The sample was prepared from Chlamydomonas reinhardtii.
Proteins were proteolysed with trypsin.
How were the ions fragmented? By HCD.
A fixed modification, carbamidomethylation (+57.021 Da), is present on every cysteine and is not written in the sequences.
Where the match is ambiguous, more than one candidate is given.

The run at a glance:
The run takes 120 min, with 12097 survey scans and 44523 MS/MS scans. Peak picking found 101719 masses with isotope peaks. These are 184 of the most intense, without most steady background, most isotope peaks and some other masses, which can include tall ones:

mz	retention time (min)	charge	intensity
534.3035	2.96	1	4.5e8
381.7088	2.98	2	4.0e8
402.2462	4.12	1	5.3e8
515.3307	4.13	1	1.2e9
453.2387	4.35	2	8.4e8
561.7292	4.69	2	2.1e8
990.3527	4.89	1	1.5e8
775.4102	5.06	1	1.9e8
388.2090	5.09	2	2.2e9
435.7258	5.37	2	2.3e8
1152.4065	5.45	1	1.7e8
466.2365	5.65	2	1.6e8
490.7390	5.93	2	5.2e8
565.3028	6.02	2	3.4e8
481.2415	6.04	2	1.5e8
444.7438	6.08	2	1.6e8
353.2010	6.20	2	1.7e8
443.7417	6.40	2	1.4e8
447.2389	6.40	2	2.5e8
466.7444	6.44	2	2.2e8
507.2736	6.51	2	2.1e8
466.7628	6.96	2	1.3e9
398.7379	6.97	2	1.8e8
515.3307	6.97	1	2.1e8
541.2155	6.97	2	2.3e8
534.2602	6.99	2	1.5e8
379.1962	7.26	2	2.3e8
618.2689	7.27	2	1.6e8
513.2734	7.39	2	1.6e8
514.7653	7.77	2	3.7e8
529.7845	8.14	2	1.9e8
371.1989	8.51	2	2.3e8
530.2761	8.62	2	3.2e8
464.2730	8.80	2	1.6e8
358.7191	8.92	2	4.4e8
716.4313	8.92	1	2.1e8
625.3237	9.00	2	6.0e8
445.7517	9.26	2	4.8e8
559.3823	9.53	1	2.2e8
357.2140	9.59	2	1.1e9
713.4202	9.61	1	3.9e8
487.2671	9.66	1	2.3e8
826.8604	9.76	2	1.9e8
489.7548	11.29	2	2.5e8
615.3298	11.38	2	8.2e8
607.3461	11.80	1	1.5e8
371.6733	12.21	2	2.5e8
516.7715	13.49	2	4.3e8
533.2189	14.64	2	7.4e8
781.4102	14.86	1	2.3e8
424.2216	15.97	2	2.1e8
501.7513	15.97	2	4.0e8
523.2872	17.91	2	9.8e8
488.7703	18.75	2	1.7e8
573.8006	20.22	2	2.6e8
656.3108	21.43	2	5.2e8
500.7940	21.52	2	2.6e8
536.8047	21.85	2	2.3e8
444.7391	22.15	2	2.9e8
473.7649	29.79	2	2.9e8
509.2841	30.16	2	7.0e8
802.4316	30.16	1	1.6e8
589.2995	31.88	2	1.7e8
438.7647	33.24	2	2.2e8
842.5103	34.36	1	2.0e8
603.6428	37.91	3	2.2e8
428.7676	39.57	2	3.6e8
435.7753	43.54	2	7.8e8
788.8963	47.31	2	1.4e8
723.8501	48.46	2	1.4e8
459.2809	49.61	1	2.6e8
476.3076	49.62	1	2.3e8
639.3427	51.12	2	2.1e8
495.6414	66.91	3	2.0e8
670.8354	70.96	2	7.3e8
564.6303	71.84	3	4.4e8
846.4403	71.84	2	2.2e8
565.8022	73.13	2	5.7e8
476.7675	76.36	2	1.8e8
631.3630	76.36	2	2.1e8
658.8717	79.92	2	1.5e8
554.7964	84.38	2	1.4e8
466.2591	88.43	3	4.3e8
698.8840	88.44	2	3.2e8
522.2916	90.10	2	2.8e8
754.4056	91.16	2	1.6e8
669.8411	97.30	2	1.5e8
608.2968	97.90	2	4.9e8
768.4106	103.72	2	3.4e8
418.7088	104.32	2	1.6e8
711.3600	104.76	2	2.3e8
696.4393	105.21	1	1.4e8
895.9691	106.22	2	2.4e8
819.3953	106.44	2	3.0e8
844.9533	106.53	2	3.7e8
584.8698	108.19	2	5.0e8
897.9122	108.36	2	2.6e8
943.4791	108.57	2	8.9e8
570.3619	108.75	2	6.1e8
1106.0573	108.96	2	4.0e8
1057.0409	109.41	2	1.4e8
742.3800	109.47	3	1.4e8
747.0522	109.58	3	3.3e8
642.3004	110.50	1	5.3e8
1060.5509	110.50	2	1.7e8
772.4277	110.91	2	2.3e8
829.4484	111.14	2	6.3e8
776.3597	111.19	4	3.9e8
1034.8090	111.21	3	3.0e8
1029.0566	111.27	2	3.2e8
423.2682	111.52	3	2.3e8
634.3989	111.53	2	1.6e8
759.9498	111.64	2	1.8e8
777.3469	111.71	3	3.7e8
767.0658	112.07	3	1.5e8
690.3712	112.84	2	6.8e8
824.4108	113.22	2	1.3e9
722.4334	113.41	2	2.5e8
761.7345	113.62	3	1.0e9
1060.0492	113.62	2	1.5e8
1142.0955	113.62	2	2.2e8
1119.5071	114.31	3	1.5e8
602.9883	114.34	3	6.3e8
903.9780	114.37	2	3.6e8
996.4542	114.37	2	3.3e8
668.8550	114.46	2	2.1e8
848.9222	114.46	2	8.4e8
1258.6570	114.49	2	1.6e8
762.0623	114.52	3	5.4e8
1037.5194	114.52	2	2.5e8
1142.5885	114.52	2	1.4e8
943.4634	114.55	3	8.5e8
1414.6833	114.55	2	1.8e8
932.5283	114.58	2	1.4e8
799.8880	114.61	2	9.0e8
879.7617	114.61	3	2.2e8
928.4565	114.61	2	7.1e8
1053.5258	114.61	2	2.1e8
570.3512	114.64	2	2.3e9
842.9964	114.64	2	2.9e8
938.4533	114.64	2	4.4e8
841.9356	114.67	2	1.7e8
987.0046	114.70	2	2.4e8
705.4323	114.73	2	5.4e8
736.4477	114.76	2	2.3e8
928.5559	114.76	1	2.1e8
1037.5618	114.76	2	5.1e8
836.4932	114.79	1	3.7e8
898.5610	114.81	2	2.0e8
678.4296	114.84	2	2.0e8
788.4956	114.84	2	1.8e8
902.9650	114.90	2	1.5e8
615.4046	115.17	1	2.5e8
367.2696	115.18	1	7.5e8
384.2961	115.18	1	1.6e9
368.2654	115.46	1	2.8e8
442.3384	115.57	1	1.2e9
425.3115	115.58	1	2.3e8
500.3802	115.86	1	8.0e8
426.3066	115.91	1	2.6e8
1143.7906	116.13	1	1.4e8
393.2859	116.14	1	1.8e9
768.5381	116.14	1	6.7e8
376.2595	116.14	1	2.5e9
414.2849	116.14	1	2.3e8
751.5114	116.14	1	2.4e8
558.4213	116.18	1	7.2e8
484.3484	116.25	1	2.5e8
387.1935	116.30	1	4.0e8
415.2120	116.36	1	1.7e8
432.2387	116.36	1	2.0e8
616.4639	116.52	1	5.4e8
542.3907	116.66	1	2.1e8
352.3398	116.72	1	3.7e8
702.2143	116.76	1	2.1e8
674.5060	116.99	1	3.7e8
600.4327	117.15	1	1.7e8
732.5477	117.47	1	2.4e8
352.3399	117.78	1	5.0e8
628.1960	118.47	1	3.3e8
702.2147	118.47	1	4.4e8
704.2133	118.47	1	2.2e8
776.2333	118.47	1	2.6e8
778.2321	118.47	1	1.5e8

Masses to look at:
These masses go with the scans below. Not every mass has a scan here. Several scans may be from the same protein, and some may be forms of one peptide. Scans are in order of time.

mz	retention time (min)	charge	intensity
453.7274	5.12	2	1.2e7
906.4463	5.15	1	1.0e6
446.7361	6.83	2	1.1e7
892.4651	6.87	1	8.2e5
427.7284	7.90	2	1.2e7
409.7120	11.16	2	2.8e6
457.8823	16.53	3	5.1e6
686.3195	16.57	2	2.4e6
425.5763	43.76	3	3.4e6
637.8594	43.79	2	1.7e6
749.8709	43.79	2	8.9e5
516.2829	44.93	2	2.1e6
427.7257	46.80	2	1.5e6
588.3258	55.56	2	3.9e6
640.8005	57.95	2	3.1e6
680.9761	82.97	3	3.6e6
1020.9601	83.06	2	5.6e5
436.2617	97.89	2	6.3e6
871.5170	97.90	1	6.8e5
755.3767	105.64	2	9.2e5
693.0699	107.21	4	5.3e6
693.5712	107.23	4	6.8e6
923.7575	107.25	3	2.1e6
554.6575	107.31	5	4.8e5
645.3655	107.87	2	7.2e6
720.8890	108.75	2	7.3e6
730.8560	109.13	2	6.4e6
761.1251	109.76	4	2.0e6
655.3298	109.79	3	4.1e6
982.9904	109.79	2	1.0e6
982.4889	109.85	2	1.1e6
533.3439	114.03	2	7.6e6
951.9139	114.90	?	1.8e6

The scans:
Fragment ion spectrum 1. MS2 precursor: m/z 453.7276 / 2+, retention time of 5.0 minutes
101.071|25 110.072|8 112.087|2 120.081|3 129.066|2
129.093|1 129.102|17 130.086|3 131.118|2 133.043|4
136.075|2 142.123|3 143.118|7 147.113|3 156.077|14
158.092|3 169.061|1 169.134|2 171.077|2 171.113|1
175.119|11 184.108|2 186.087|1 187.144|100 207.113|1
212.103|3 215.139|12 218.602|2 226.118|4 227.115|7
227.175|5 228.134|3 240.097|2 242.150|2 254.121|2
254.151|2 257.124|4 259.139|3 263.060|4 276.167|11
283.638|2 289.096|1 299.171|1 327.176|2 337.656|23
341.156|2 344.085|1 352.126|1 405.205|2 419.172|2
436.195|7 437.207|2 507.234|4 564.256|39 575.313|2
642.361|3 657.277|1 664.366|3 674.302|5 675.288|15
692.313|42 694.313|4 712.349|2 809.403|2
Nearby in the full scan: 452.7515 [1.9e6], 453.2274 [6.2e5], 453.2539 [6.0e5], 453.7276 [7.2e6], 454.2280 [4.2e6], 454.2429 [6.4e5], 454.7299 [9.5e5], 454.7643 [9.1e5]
What each peak is: 175.119: y1 | 276.167: y2 | 436.195: y3 | 507.234: y4 | 254.121: y4^2+ | 564.256: y5 | 692.313: y6 | 215.139: b2 | 158.092: y1-17 | 259.139: y2-17 | 419.172: y3-17 | 674.302: y6-18 | 675.288: y6-17 | 337.656: y6-18^2+ | 187.144: a2 | 129.066: int GA | 186.087: int QG | 242.150: int LQ | 257.124: int QGA | 289.096: int GAC | 299.171: int LQG | 101.071: imm. Q | 112.087: imm. R-17 | 133.043: imm. C(cam)
Best hit: TLQGACTR
Chance of being right: 0.99

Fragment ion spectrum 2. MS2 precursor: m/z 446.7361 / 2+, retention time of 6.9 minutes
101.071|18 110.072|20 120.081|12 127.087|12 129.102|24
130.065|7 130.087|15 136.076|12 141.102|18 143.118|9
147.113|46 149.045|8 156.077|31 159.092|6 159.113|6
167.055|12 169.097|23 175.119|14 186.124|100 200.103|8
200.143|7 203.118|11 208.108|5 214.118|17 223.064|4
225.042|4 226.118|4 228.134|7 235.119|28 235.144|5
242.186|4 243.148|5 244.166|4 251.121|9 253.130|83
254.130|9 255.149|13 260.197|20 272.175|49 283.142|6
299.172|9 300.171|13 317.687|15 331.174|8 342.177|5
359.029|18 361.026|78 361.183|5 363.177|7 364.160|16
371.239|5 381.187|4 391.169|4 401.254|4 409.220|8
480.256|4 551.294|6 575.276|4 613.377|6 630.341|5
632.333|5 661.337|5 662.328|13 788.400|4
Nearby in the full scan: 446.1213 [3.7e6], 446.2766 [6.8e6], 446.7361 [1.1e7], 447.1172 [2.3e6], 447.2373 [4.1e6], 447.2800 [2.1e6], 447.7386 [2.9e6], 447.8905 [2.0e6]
What each peak is: 156.077: y1 | 253.130: y2 | 381.187: y3 | 480.256: y4 | 551.294: y5 | 214.118: b2 | 342.177: b3 | 235.119: y2-18 | 363.177: y3-18 | 364.160: y3-17 | 662.328: y6-17 | 186.124: a2 | 299.172: int VQA | 101.071: imm. Q | 110.072: imm. H
Best hit: NVQAVQPH
Chance of being right: 0.99

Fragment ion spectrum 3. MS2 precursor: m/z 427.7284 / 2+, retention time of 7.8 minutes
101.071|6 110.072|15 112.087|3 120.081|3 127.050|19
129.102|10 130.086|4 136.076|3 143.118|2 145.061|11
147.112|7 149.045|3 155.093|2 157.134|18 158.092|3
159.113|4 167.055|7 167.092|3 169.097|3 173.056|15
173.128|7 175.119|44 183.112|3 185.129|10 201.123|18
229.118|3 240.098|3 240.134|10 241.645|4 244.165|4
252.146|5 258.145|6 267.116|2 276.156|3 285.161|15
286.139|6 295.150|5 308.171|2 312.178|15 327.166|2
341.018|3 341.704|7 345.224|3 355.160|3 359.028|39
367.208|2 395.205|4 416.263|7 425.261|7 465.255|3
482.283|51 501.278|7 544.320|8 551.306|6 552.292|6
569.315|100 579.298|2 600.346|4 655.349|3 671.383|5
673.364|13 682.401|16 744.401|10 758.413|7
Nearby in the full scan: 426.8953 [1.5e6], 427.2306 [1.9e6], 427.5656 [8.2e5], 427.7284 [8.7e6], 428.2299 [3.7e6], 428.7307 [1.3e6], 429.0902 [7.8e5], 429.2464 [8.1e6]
What each peak is: 175.119: y1 | 312.178: y2 | 425.261: y3 | 482.283: y4 | 241.645: y4^2+ | 569.315: y5 | 285.161: y5^2+ | 682.401: y6 | 341.704: y6^2+ | 173.056: b2 | 286.139: b3 | 158.092: y1-17 | 295.150: y2-17 | 465.255: y4-17 | 551.306: y5-18 | 552.292: y5-17 | 276.156: y5-18^2+ | 355.160: b4-18 | 145.061: a2 | 258.145: a3 | 173.128: int LS-28 | 183.112: int LS-18 | 201.123: int LS | 229.118: int DL | 308.171: int GLH | 395.205: int SGLH | 110.072: imm. H | 112.087: imm. R-17
Best hit: GDLSGLHR
Chance of being right: 0.99

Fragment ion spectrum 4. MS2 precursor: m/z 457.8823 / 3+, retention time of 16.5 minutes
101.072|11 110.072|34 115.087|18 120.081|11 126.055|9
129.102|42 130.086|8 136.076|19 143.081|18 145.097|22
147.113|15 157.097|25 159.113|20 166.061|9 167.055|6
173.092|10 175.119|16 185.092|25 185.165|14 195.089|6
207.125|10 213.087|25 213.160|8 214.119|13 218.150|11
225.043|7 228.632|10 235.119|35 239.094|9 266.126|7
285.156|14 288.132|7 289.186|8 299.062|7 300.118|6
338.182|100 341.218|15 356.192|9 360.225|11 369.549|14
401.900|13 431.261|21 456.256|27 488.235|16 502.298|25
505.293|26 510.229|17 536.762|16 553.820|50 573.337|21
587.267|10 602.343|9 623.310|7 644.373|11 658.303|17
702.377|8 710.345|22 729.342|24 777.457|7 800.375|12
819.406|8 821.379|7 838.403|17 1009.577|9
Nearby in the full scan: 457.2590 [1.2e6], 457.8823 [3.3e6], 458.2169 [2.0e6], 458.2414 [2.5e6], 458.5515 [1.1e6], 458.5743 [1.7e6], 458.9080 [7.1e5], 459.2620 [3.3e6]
What each peak is: 175.119: y1 | 338.182: y2 | 510.229: y4 | 623.310: y5 | 710.345: y6 | 838.403: y7 | 488.235: y8^2+ | 536.762: y9^2+ | 185.092: b2 | 300.118: b3 | 821.379: y7-17 | 157.097: a2 | 101.072: imm. Q | 110.072: imm. H | 136.076: imm. Y
Best hit: SPDPHQSLGDYR
Chance of being right: 0.99

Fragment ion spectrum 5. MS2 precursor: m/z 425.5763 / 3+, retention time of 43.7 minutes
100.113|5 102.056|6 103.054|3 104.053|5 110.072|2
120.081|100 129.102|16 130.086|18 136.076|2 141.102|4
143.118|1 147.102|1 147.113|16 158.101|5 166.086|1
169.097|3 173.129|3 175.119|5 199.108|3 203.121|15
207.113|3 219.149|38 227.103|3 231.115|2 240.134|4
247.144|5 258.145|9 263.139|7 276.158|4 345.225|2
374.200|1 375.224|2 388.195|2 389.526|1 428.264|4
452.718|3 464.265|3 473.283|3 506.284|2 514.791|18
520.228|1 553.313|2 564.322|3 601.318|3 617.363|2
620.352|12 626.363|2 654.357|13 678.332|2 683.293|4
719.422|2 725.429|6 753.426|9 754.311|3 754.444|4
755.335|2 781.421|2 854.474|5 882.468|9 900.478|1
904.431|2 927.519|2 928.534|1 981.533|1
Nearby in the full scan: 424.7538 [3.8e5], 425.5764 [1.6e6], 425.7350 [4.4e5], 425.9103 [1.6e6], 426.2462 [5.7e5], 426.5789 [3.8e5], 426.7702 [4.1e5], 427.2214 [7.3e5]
What each peak is: 147.113: y1 | 276.158: y2 | 375.224: y3 | 601.318: y5 | 927.519: y8 | 464.265: y8^2+ | 514.791: y9^2+ | 564.322: y10^2+ | 247.144: b2 | 129.102: y1-18 | 130.086: y1-17 | 258.145: y2-18 | 506.284: y9-17^2+ | 219.149: a2 | 199.108: int PE-28 | 227.103: int PE | 428.264: int TGIR | 102.056: imm. E | 120.081: imm. F
Best hit: FVTGIRPEVEK
Chance of being right: 0.99

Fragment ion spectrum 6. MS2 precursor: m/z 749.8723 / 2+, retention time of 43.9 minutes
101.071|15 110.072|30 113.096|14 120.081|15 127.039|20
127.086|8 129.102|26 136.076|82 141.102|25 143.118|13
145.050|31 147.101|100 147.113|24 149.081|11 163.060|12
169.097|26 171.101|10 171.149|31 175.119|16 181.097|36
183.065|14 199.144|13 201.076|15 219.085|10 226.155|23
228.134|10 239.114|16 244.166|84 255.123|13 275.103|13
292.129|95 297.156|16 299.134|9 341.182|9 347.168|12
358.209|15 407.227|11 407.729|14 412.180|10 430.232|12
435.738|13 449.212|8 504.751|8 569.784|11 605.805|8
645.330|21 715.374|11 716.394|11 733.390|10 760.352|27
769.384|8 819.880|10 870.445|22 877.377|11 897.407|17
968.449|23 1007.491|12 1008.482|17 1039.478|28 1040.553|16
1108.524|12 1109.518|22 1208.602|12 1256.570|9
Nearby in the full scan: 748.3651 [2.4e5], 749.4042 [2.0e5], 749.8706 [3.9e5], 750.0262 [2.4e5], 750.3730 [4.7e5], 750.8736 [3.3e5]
What each peak is: 147.113: y1 | 244.166: y2 | 358.209: y3 | 769.384: y6 | 870.445: y7 | 1007.491: y8 | 292.129: b2 | 129.102: y1-18 | 226.155: y2-18 | 341.182: y3-17 | 275.103: b2-17 | 101.071: imm. Q | 110.072: imm. H | 120.081: imm. F | 136.076: imm. Y
Best hit: YQVTHTYTFNPK
Chance of being right: 0.99

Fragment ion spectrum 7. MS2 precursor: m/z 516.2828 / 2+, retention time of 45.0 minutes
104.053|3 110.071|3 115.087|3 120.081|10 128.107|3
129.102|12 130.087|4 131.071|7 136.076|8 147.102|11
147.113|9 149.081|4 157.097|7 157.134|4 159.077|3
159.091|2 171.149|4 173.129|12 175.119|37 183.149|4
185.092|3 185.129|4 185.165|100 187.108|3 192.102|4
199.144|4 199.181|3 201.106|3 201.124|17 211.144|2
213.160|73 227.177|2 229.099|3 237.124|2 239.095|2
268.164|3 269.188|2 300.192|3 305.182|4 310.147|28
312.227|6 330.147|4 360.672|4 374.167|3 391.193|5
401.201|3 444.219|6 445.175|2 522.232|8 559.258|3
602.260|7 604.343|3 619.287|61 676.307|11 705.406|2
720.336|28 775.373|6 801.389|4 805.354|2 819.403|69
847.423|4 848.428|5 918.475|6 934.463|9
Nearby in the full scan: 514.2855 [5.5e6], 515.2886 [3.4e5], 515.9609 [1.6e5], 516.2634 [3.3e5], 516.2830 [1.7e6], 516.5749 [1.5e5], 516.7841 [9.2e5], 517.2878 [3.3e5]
What each peak is: 175.119: y1 | 391.193: y3 | 522.232: y4 | 619.287: y5 | 310.147: y5^2+ | 720.336: y6 | 360.672: y6^2+ | 819.403: y7 | 918.475: y8 | 213.160: b2 | 312.227: b3 | 374.167: y3-17 | 602.260: y5-17 | 801.389: y7-18 | 401.201: y7-18^2+ | 185.165: a2 | 171.149: int VV-28 | 173.129: int VT-28 | 199.144: int VV | 201.106: int PM-28 | 201.124: int VT | 229.099: int PM | 300.192: int VVT | 330.147: int TPM | 445.175: int PMTD | 104.053: imm. M
Best hit: LVVTPMTDR
Chance of being right: 0.99

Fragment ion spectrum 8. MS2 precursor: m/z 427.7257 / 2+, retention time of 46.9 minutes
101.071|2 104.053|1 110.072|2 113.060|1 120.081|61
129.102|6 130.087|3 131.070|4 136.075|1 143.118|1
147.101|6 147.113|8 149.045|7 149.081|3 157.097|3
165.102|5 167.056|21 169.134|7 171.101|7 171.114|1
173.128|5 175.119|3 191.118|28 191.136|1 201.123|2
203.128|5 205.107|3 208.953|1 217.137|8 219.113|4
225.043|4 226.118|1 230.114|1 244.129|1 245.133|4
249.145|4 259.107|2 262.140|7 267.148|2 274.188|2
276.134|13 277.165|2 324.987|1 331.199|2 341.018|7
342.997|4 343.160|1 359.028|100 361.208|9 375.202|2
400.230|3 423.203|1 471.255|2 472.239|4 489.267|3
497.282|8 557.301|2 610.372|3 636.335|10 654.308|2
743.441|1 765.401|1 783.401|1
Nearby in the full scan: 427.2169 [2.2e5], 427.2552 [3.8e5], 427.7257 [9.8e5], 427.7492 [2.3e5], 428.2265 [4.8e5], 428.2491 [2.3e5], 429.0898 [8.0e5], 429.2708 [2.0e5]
What each peak is: 147.113: y1 | 262.140: y2 | 361.208: y3 | 489.267: y4 | 636.335: y5 | 783.401: y6 | 219.113: b2 | 129.102: y1-18 | 130.087: y1-17 | 244.129: y2-18 | 471.255: y4-18 | 472.239: y4-17 | 191.118: a2 | 343.160: int QVD | 375.202: int FQV | 423.203: int FFQ | 101.071: imm. Q | 120.081: imm. F
Best hit: AFFQVDK
Chance of being right: 0.99

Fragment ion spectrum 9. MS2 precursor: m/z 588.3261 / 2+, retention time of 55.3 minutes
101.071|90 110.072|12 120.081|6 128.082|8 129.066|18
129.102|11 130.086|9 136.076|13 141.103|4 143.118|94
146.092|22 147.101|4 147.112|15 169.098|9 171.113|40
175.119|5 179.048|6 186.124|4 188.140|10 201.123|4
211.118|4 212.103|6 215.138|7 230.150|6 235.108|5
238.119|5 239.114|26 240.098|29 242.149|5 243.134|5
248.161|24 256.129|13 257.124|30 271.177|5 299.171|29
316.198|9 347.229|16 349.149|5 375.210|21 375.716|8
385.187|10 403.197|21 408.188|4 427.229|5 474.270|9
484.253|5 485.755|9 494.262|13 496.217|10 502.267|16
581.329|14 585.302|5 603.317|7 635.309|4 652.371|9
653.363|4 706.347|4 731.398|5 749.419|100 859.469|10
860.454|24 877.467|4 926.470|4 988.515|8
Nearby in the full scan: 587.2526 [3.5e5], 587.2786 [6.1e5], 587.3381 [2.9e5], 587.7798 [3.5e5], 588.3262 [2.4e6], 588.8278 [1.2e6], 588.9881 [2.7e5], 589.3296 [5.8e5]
What each peak is: 147.112: y1 | 248.161: y2 | 347.229: y3 | 581.329: y5 | 652.371: y6 | 749.419: y7 | 375.210: y7^2+ | 877.467: y8 | 171.113: b2 | 299.171: b3 | 427.229: b4 | 129.102: y1-18 | 130.086: y1-17 | 230.150: y2-18 | 859.469: y8-18 | 860.454: y8-17 | 988.515: y9-17 | 494.262: y9-18^2+ | 143.118: a2 | 271.177: a3 | 141.103: int PA-28 | 169.098: int PA | 201.123: int VT | 235.108: int SF | 238.119: int PAS-18 | 242.149: int LQ | 256.129: int PAS | 257.124: int QQ | 403.197: int PASF | 502.267: int PASFV | 603.317: int PASFVT | 101.071: imm. Q | 120.081: imm. F
Best hit: GLQQPASFVTK
Chance of being right: 0.99

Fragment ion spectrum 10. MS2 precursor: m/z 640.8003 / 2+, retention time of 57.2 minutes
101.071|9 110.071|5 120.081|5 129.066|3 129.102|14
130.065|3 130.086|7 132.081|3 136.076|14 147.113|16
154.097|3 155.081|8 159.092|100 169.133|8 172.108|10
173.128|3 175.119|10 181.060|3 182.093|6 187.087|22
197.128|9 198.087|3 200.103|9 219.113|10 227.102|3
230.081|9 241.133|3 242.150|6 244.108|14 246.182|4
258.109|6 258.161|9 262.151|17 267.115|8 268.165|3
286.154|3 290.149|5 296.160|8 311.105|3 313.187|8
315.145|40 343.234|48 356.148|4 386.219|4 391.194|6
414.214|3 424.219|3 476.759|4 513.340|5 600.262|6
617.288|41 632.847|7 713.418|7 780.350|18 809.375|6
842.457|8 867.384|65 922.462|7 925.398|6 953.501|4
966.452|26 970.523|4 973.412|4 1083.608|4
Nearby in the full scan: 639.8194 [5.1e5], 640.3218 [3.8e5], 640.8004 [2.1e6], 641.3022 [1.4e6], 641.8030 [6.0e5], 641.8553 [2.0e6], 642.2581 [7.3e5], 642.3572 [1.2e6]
What each peak is: 175.119: y1 | 262.151: y2 | 391.194: y3 | 617.288: y5 | 780.350: y6 | 867.384: y7 | 966.452: y8 | 129.066: b2 | 315.145: b3 | 414.214: b4 | 600.262: y5-17 | 101.071: a2 | 386.219: a4 | 227.102: int PE | 244.108: int GW | 258.161: int WV-28 | 286.154: int WV | 356.148: int PEE | 136.076: imm. Y | 159.092: imm. W
Best hit: AGWVSYPEESR
Chance of being right: 0.99

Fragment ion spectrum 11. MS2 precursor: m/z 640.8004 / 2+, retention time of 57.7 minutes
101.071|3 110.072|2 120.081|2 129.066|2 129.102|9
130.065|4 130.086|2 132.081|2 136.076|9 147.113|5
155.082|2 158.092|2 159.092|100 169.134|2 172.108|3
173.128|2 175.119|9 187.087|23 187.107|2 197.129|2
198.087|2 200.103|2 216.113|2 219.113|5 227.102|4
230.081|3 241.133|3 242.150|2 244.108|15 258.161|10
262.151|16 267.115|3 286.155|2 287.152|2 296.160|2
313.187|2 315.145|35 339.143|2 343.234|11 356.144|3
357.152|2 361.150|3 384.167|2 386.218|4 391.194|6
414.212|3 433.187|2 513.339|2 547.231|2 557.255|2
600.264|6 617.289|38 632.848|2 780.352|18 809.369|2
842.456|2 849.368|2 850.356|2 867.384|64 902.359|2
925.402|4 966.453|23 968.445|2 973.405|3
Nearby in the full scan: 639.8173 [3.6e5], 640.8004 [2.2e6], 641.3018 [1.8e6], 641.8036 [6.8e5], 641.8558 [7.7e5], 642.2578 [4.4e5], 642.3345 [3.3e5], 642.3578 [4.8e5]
The same precursor as scan 10. The peaks in common include scan 10's b4, y1, y2, y3, y5, y6, y7 and y8.
What each peak is: 175.119: y1 | 262.151: y2 | 391.194: y3 | 617.289: y5 | 780.352: y6 | 867.384: y7 | 966.453: y8 | 129.066: b2 | 315.145: b3 | 414.212: b4 | 158.092: y1-17 | 600.264: y5-17 | 849.368: y7-18 | 850.356: y7-17 | 101.071: a2 | 287.152: a3 | 386.218: a4 | 187.107: int VS | 216.113: int GW-28 | 227.102: int PE | 244.108: int GW | 258.161: int WV-28 | 286.155: int WV | 356.144: int PEE | 136.076: imm. Y | 159.092: imm. W
Best hit: AGWVSYPEESR
Chance of being right: 0.99

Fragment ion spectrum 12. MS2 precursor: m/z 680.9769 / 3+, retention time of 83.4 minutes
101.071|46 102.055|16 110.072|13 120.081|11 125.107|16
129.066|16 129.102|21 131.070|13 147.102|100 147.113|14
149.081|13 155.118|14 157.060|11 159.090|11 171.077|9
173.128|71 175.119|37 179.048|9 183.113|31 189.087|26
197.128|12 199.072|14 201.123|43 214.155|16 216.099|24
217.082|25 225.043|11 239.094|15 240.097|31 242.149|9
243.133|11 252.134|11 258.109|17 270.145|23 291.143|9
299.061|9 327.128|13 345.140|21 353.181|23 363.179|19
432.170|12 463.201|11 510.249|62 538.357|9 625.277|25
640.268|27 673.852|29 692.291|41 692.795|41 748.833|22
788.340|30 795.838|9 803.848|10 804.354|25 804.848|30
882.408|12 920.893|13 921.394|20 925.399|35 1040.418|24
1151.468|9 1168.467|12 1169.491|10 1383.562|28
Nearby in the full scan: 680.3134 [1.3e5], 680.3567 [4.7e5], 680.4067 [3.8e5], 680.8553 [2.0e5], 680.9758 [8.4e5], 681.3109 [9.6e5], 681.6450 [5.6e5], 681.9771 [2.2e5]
What each peak is: 175.119: y1 | 363.179: y3 | 510.249: y4 | 625.277: y5 | 788.340: y6 | 925.399: y7 | 463.201: y7^2+ | 1040.418: y8 | 1383.562: y11 | 692.291: y11^2+ | 748.833: y12^2+ | 920.893: y15^2+ | 201.123: b2 | 1151.468: y9-17 | 640.268: y10-17^2+ | 803.848: y13-18^2+ | 804.354: y13-17^2+ | 183.113: b2-18 | 270.145: b3-18 | 173.128: a2 | 189.087: int SE-28 | 199.072: int SE-18 | 214.155: int QL-28 | 216.099: int SQ | 217.082: int SE | 240.097: int EQ-18 | 242.149: int QL | 258.109: int EQ | 327.128: int SEQ-18 | 345.140: int SEQ | 432.170: int SSEQ | 101.071: imm. Q | 102.055: imm. E | 110.072: imm. H | 120.081: imm. F | 692.795: y11^2+ 13C | 921.394: y15^2+ 13C
Best hit: LSSEQLSQQDHYDFGMR
Chance of being right: 0.99

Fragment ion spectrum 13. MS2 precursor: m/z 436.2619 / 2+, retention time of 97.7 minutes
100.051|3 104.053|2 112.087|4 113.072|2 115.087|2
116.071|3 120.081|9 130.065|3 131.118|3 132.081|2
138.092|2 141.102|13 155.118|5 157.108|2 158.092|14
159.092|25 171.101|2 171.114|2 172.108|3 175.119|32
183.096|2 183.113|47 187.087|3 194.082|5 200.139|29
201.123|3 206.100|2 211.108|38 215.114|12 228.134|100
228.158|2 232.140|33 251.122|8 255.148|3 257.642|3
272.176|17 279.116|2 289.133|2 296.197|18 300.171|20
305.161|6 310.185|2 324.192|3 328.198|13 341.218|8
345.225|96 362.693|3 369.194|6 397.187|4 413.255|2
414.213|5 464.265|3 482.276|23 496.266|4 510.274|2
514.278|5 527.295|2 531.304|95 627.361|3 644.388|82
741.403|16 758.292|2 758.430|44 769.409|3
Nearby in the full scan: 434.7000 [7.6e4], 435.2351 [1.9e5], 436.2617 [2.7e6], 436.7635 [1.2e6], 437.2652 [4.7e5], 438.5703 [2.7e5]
What each peak is: 175.119: y1 | 232.140: y2 | 345.225: y3 | 531.304: y4 | 644.388: y5 | 758.430: y6 | 228.134: b2 | 341.218: b3 | 527.295: b4 | 157.108: y1-18 | 158.092: y1-17 | 215.114: y2-17 | 328.198: y3-17 | 514.278: y4-17 | 257.642: y4-17^2+ | 627.361: y5-17 | 741.403: y6-17 | 211.108: b2-17 | 324.192: b3-17 | 510.274: b4-17 | 200.139: a2 | 171.114: int LG | 272.176: int LW-28 | 300.171: int LW | 413.255: int LWL | 414.213: int NLW | 112.087: imm. R-17 | 159.092: imm. W
Best hit: LNLWLGR
Chance of being right: 0.99

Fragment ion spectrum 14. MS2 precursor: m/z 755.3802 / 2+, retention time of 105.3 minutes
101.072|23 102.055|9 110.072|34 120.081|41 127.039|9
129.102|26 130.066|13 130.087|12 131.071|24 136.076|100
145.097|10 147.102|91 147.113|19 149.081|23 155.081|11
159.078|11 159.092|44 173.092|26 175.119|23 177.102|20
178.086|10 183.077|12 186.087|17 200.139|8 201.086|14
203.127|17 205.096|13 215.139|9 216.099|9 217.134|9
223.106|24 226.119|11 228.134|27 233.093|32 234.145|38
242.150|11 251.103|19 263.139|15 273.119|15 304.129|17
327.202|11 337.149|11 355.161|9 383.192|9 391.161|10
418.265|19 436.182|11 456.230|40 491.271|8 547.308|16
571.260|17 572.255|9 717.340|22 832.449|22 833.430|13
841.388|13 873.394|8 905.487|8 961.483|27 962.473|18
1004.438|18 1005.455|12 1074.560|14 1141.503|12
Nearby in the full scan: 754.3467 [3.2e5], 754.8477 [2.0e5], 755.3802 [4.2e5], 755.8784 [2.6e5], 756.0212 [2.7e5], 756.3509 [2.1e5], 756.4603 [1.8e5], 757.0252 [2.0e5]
What each peak is: 147.113: y1 | 234.145: y2 | 418.265: y4 | 547.308: y5 | 832.449: y8 | 961.483: y9 | 1074.560: y10 | 251.103: b2 | 436.182: b4 | 129.102: y1-18 | 130.087: y1-17 | 233.093: b2-18 | 304.129: b3-18 | 223.106: a2 | 273.119: int SAN | 102.055: imm. E | 136.076: imm. Y
Best hit: YSANLEN[Deamidated]GIEAISK
Chance of being right: 0.95

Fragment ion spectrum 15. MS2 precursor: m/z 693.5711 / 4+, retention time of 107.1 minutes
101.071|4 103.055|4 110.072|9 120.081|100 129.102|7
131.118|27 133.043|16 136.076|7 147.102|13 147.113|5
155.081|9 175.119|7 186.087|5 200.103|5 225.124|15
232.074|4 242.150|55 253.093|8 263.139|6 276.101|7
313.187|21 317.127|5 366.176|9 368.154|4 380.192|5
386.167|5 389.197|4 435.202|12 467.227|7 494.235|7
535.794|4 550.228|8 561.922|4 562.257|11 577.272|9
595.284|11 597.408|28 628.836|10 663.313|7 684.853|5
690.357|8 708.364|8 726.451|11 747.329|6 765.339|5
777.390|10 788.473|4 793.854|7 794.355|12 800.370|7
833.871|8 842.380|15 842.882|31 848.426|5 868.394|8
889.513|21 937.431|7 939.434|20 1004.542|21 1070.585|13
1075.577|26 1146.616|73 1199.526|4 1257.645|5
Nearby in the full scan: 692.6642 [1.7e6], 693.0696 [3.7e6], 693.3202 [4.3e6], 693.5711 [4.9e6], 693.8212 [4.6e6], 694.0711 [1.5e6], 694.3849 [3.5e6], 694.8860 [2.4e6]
What each peak is: 147.113: y1 | 435.202: y3 | 550.228: y4 | 663.313: y5 | 800.370: y6 | 937.431: y7 | 1199.526: y9 | 765.339: y13^2+ | 793.854: y14^2+ | 842.380: y15^2+ | 561.922: y15^3+ | 253.093: b2 | 366.176: b3 | 494.235: b4 | 595.284: b5 | 708.364: b6 | 868.394: b7 | 939.434: b8 | 129.102: y1-18 | 833.871: y15-17^2+ | 577.272: b5-18 | 690.357: b6-18 | 386.167: int PGSGS | 101.071: imm. Q | 110.072: imm. H | 120.081: imm. F | 133.043: imm. C(cam) | 562.257: y15^3+ 13C | 794.355: y14^2+ 13C | 842.882: y15^2+ 13C
Best hit: DHLQTLCAFPGSGSVFDHHLDCQK isolated at M+2
Chance of being right: 0.99

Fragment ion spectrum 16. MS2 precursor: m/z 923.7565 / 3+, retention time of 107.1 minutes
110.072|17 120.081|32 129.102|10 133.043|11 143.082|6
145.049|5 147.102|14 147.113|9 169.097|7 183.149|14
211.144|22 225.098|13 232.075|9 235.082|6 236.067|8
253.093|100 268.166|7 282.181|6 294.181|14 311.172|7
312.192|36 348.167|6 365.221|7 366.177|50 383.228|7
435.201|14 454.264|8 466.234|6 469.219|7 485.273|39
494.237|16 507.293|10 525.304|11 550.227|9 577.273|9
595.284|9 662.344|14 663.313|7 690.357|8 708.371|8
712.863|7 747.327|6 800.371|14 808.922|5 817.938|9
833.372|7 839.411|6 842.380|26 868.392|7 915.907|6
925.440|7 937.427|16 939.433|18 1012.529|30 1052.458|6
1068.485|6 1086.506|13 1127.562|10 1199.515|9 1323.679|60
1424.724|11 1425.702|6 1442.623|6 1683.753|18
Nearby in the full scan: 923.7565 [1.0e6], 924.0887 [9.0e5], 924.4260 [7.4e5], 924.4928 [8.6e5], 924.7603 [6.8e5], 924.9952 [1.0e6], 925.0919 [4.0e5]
What each peak is: 147.113: y1 | 435.201: y3 | 550.227: y4 | 663.313: y5 | 800.371: y6 | 937.427: y7 | 469.219: y7^2+ | 1052.458: y8 | 1199.515: y9 | 1683.753: y15 | 842.380: y15^2+ | 915.907: y16^2+ | 253.093: b2 | 366.177: b3 | 494.237: b4 | 595.284: b5 | 708.371: b6 | 868.392: b7 | 939.433: b8 | 1086.506: b9 | 129.102: y1-18 | 833.372: y15-18^2+ | 235.082: b2-18 | 348.167: b3-18 | 577.273: b5-18 | 690.357: b6-18 | 1068.485: b9-18 | 225.098: a2 | 232.075: int CA | 110.072: imm. H | 120.081: imm. F | 133.043: imm. C(cam)
Best hit: DHLQTLCAFPGSGSVFDHHLDCQK
Chance of being right: 0.99
Likely also present: AAAPLTPVDPESTLPGPSK, charge 2, m/z 924.49; its peaks: 143.082: b2 | 311.172: b4 | 485.273: y5 | 525.304: b6 | 1012.529: y10 | 1127.562: y11 | 1323.679: y13 | 1424.724: y14

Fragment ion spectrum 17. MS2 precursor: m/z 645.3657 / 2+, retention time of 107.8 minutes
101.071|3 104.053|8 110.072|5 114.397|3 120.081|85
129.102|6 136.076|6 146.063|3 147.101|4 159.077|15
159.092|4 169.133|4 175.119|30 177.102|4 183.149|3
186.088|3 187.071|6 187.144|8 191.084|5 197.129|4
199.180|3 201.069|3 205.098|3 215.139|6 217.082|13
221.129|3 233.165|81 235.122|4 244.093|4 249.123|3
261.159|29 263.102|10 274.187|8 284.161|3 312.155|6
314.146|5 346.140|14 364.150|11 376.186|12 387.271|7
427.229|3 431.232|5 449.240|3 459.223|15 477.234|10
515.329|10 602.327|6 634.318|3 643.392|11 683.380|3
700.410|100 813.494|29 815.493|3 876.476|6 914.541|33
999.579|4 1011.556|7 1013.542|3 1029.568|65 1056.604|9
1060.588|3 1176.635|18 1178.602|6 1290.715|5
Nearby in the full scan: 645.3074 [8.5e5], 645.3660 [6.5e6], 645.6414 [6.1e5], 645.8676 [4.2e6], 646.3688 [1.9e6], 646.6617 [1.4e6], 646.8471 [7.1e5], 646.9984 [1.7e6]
What each peak is: 175.119: y1 | 274.187: y2 | 387.271: y3 | 515.329: y4 | 643.392: y5 | 700.410: y6 | 813.494: y7 | 914.541: y8 | 1029.568: y9 | 1176.635: y10 | 261.159: b2 | 376.186: b3 | 477.234: b4 | 683.380: y6-17 | 1011.556: y9-18 | 459.223: b4-18 | 233.165: a2 | 449.240: a4 | 186.088: int GQ | 187.144: int TI-28 | 197.129: int TI-18 | 215.139: int TI | 217.082: int DT | 263.102: int FD | 314.146: int GQQ | 346.140: int FDT-18 | 364.150: int FDT | 427.229: int IGQQ | 101.071: imm. Q | 120.081: imm. F
Best hit: IFDTIGQQLVR
Chance of being right: 0.99

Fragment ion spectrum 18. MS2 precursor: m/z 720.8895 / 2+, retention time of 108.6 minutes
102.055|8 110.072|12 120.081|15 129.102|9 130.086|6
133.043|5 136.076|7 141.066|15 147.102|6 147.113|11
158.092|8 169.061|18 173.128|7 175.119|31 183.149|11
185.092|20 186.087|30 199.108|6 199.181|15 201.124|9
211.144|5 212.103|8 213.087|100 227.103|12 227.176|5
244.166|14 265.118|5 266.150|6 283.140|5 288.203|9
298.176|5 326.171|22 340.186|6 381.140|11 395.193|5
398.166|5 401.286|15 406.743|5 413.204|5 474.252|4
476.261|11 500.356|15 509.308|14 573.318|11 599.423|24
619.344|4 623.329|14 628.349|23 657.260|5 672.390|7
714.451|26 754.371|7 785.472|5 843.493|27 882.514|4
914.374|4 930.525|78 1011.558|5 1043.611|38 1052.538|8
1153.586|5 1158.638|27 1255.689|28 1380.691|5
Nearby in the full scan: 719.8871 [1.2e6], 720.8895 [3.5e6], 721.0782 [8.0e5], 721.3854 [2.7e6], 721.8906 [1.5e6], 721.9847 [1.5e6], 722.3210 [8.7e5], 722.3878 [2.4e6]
What each peak is: 175.119: y1 | 288.203: y2 | 401.286: y3 | 500.356: y4 | 599.423: y5 | 714.451: y6 | 843.493: y7 | 930.525: y8 | 1043.611: y9 | 1158.638: y10 | 1255.689: y11 | 628.349: y11^2+ | 186.087: b2 | 283.140: b3 | 398.166: b4 | 619.344: y11-18^2+ | 169.061: b2-17 | 381.140: b4-17 | 158.092: a2 | 173.128: int LS-28 | 185.092: int PD-28 | 199.181: int LI-28 | 201.124: int LS | 212.103: int NP | 213.087: int PD | 227.176: int LI | 326.171: int PDL | 413.204: int PDLS | 102.055: imm. E
Best hit: ANPDLSEDVVLIR
Chance of being right: 0.99

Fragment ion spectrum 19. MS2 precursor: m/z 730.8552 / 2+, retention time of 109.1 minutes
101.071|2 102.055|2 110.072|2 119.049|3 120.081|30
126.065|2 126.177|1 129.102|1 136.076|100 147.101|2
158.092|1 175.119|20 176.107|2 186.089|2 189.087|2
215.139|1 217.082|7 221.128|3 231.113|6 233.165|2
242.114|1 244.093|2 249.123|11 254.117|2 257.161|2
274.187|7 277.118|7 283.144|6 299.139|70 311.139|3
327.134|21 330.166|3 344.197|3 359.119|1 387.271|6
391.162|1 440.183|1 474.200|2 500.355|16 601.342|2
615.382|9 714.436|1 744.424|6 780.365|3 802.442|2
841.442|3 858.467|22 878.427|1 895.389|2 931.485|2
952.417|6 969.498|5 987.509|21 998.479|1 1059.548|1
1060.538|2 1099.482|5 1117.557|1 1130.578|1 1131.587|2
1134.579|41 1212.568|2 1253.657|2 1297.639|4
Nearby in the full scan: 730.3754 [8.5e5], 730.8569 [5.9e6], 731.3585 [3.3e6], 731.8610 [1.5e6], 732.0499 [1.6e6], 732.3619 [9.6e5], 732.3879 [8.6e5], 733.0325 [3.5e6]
What each peak is: 175.119: y1 | 274.187: y2 | 387.271: y3 | 500.355: y4 | 615.382: y5 | 744.424: y6 | 858.467: y7 | 987.509: y8 | 1134.579: y9 | 1297.639: y10 | 327.134: b2 | 474.200: b3 | 158.092: y1-17 | 257.161: y2-17 | 841.442: y7-17 | 969.498: y8-18 | 1117.557: y9-17 | 299.139: a2 | 244.093: int EN | 249.123: int FE-28 | 277.118: int FE | 283.144: int YF-28 | 311.139: int YF | 359.119: int NED | 391.162: int FEN | 440.183: int YFE | 102.055: imm. E | 120.081: imm. F | 136.076: imm. Y
Best hit: YYFENEDLIVR
Chance of being right: 0.99

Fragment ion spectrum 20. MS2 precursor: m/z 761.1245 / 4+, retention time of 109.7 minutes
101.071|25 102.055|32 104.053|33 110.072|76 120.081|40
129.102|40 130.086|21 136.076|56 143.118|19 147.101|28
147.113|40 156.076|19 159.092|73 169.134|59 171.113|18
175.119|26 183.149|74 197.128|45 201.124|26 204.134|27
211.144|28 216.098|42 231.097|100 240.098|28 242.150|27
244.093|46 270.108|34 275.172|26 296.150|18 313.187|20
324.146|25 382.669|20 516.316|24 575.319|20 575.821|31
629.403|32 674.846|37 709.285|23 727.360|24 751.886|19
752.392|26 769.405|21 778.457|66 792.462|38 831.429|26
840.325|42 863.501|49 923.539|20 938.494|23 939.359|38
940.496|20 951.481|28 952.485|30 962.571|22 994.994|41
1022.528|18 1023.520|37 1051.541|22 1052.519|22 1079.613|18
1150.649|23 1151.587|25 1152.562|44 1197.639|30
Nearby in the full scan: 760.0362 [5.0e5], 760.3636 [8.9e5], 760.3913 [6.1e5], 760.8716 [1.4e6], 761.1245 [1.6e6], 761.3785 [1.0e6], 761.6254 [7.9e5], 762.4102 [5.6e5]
What each peak is: 147.113: y1 | 516.316: y4 | 629.403: y5 | 792.462: y6 | 863.501: y7 | 962.571: y8 | 951.481: y16^2+ | 994.994: y17^2+ | 1051.541: y18^2+ | 244.093: b2 | 709.285: b6 | 840.325: b7 | 129.102: y1-18 | 130.086: y1-17 | 216.098: a2 | 101.071: imm. Q | 102.055: imm. E | 104.053: imm. M | 110.072: imm. H | 136.076: imm. Y
Best hit: NEAQHEMVLSDESEHDKVVAYLQQLK isolated at M+1
Chance of being right: 0.90

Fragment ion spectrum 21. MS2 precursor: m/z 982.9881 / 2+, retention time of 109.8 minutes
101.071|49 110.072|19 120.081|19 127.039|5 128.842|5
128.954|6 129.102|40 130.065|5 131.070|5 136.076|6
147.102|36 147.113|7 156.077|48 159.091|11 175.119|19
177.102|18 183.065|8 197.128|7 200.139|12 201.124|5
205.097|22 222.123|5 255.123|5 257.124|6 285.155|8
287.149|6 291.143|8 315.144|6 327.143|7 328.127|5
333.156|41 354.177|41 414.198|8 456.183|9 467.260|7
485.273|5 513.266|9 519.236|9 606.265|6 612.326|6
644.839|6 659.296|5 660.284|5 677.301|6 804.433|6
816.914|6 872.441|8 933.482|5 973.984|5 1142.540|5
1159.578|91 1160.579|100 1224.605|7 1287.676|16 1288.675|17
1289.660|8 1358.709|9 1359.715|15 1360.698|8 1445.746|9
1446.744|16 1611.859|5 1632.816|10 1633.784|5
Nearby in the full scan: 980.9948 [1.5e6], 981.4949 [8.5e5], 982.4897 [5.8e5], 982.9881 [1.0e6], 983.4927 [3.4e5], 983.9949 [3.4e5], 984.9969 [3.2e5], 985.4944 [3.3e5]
What each peak is: 175.119: y1 | 804.433: y7 | 933.482: y8 | 1159.578: y10 | 1287.676: y11 | 1358.709: y12 | 1445.746: y13 | 205.097: b2 | 333.156: b3 | 519.236: b4 | 606.265: b5 | 677.301: b6 | 315.144: b3-18 | 659.296: b6-18 | 660.284: b6-17 | 177.102: a2 | 973.984: prec-17^2+ | 101.071: imm. Q | 120.081: imm. F | 159.091: imm. W | 1160.579: y10 13C | 1288.675: y11 13C | 1359.715: y12 13C | 1446.744: y13 13C
Best hit: GFQWSAKPEEVTMALNR isolated at M+1
Chance of being right: 0.98

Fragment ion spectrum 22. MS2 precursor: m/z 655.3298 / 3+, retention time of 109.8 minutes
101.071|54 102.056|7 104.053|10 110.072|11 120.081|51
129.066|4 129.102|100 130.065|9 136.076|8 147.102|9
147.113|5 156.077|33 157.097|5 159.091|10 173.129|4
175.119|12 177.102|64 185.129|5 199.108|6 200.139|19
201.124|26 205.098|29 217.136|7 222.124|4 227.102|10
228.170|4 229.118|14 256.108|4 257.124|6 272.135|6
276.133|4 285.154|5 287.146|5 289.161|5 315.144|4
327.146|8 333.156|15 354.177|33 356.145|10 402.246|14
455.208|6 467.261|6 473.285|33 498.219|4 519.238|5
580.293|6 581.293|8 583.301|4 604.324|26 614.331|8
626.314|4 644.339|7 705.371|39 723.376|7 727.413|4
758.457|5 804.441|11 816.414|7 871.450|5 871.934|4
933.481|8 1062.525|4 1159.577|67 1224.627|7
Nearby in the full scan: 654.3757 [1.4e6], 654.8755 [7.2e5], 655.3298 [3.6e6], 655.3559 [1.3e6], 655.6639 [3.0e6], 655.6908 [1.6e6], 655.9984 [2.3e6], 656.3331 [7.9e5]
What each peak is: 175.119: y1 | 289.161: y2 | 402.246: y3 | 473.285: y4 | 604.324: y5 | 705.371: y6 | 804.441: y7 | 933.481: y8 | 1062.525: y9 | 1159.577: y10 | 580.293: y10^2+ | 644.339: y11^2+ | 723.376: y13^2+ | 816.414: y14^2+ | 205.098: b2 | 333.156: b3 | 519.238: b4 | 272.135: y2-17 | 871.934: y15-17^2+ | 315.144: b3-18 | 177.102: a2 | 173.129: int VT-28 | 185.129: int AL | 199.108: int PE-28 | 200.139: int AK | 201.124: int VT | 227.102: int PE | 229.118: int EV | 276.133: int FQ | 356.145: int PEE | 101.071: imm. Q | 102.056: imm. E | 104.053: imm. M | 120.081: imm. F | 159.091: imm. W
Best hit: GFQWSAKPEEVTMALNR
Chance of being right: 0.99

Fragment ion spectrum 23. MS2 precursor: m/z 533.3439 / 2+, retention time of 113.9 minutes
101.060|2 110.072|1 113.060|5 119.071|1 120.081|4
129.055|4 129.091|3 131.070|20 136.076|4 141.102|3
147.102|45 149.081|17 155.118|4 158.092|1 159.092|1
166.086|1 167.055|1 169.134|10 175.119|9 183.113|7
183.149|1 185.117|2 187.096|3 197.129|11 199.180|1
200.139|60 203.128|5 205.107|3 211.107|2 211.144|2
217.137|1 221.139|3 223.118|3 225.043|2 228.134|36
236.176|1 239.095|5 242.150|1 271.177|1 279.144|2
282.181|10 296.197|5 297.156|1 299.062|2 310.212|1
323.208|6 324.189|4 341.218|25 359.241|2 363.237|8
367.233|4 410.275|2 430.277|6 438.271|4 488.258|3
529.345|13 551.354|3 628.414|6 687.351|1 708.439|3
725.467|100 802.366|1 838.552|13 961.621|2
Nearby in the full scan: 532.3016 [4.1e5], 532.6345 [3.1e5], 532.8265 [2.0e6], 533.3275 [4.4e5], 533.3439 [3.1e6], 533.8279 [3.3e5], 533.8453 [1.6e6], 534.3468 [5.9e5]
What each peak is: 175.119: y1 | 359.241: y3 | 430.277: y4 | 529.345: y5 | 628.414: y6 | 725.467: y7 | 363.237: y7^2+ | 838.552: y8 | 228.134: b2 | 341.218: b3 | 438.271: b4 | 158.092: y1-17 | 271.177: y2-17 | 708.439: y7-17 | 211.107: b2-17 | 323.208: b3-18 | 324.189: b3-17 | 200.139: a2 | 410.275: a4 | 169.134: int PV-28 | 183.149: int LP-28 | 197.129: int PV | 211.144: int LP | 242.150: int VAA | 296.197: int PVV | 310.212: int LPV | 367.233: int PVVA | 551.354: int PVVAAL
Best hit: NLLPVVAALR
Chance of being right: 0.99

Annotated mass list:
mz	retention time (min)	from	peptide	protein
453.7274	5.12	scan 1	TLQGACTR	AAA+ ATPase domain-containing protein (A0A2K3CYE9)
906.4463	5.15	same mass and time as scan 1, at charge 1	TLQGACTR	AAA+ ATPase domain-containing protein (A0A2K3CYE9)
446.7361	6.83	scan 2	NVQAVQPH	AAA+ ATPase domain-containing protein (A0A2K3CYE9)
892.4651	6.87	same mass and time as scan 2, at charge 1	NVQAVQPH	AAA+ ATPase domain-containing protein (A0A2K3CYE9)
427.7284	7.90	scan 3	GDLSGLHR	AAA+ ATPase domain-containing protein (A0A2K3CYE9)
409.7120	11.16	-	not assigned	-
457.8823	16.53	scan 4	SPDPHQSLGDYR	AAA+ ATPase domain-containing protein (A0A2K3CYE9)
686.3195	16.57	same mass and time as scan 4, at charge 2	SPDPHQSLGDYR	AAA+ ATPase domain-containing protein (A0A2K3CYE9)
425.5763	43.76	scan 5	FVTGIRPEVEK	AAA+ ATPase domain-containing protein (A0A2K3CYE9)
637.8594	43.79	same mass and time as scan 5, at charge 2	FVTGIRPEVEK	AAA+ ATPase domain-containing protein (A0A2K3CYE9)
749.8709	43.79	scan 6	YQVTHTYTFNPK	AAA+ ATPase domain-containing protein (A0A2K3CYE9)
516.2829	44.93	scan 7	LVVTPMTDR	AAA+ ATPase domain-containing protein (A0A2K3CYE9)
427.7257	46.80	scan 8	AFFQVDK	AAA+ ATPase domain-containing protein (A0A2K3CYE9)
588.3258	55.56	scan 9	GLQQPASFVTK	AAA+ ATPase domain-containing protein (A0A2K3CYE9)
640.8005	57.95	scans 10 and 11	AGWVSYPEESR	AAA+ ATPase domain-containing protein (A0A2K3CYE9)
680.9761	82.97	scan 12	LSSEQLSQQDHYDFGMR	AAA+ ATPase domain-containing protein (A0A2K3CYE9)
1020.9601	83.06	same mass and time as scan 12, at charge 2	LSSEQLSQQDHYDFGMR	AAA+ ATPase domain-containing protein (A0A2K3CYE9)
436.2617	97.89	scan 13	LNLWLGR	AAA+ ATPase domain-containing protein (A0A2K3CYE9)
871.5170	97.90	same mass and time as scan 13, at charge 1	LNLWLGR	AAA+ ATPase domain-containing protein (A0A2K3CYE9)
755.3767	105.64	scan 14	YSANLEN[Deamidated]GIEAISK	AAA+ ATPase domain-containing protein (A0A2K3CYE9)
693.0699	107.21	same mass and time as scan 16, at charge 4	DHLQTLCAFPGSGSVFDHHLDCQK	AAA+ ATPase domain-containing protein (A0A2K3CYE9)
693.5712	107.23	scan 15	DHLQTLCAFPGSGSVFDHHLDCQK isolated at M+2	AAA+ ATPase domain-containing protein (A0A2K3CYE9)
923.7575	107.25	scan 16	DHLQTLCAFPGSGSVFDHHLDCQK	AAA+ ATPase domain-containing protein (A0A2K3CYE9)
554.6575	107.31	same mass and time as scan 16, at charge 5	DHLQTLCAFPGSGSVFDHHLDCQK	AAA+ ATPase domain-containing protein (A0A2K3CYE9)
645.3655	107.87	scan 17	IFDTIGQQLVR	AAA+ ATPase domain-containing protein (A0A2K3CYE9)
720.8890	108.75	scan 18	ANPDLSEDVVLIR	AAA+ ATPase domain-containing protein (A0A2K3CYE9)
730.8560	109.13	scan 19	YYFENEDLIVR	AAA+ ATPase domain-containing protein (A0A2K3CYE9)
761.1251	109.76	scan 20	NEAQHEMVLSDESEHDKVVAYLQQLK isolated at M+1	AAA+ ATPase domain-containing protein (A0A2K3CYE9)
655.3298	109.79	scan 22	GFQWSAKPEEVTMALNR	AAA+ ATPase domain-containing protein (A0A2K3CYE9)
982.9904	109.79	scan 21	GFQWSAKPEEVTMALNR isolated at M+1	AAA+ ATPase domain-containing protein (A0A2K3CYE9)
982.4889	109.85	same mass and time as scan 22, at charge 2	GFQWSAKPEEVTMALNR	AAA+ ATPase domain-containing protein (A0A2K3CYE9)
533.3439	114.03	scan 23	NLLPVVAALR	AAA+ ATPase domain-containing protein (A0A2K3CYE9)
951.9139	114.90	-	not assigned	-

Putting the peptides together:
- Scans 1, 2, 3, 4, 5, 6, 7, 8, 9, 10, 11, 12, 13, 14, 15, 16, 17, 18, 19, 20, 21, 22 and 23: 20 peptides of AAA+ ATPase domain-containing protein (CHLRE_14g627576v5, A0A2K3CYE9). These scans cover residues 867-880, 887-912, 953-959, 1018-1027, 1039-1049, 1138-1148, 1192-1198, 1271-1278, 1344-1354, 1384-1395, 1411-1418, 1457-1467, 1486-1494, 1672-1688, 1703-1715, 1766-1776, 1806-1813, 1825-1836, 2022-2038 and 2066-2089 of its 4191 residues.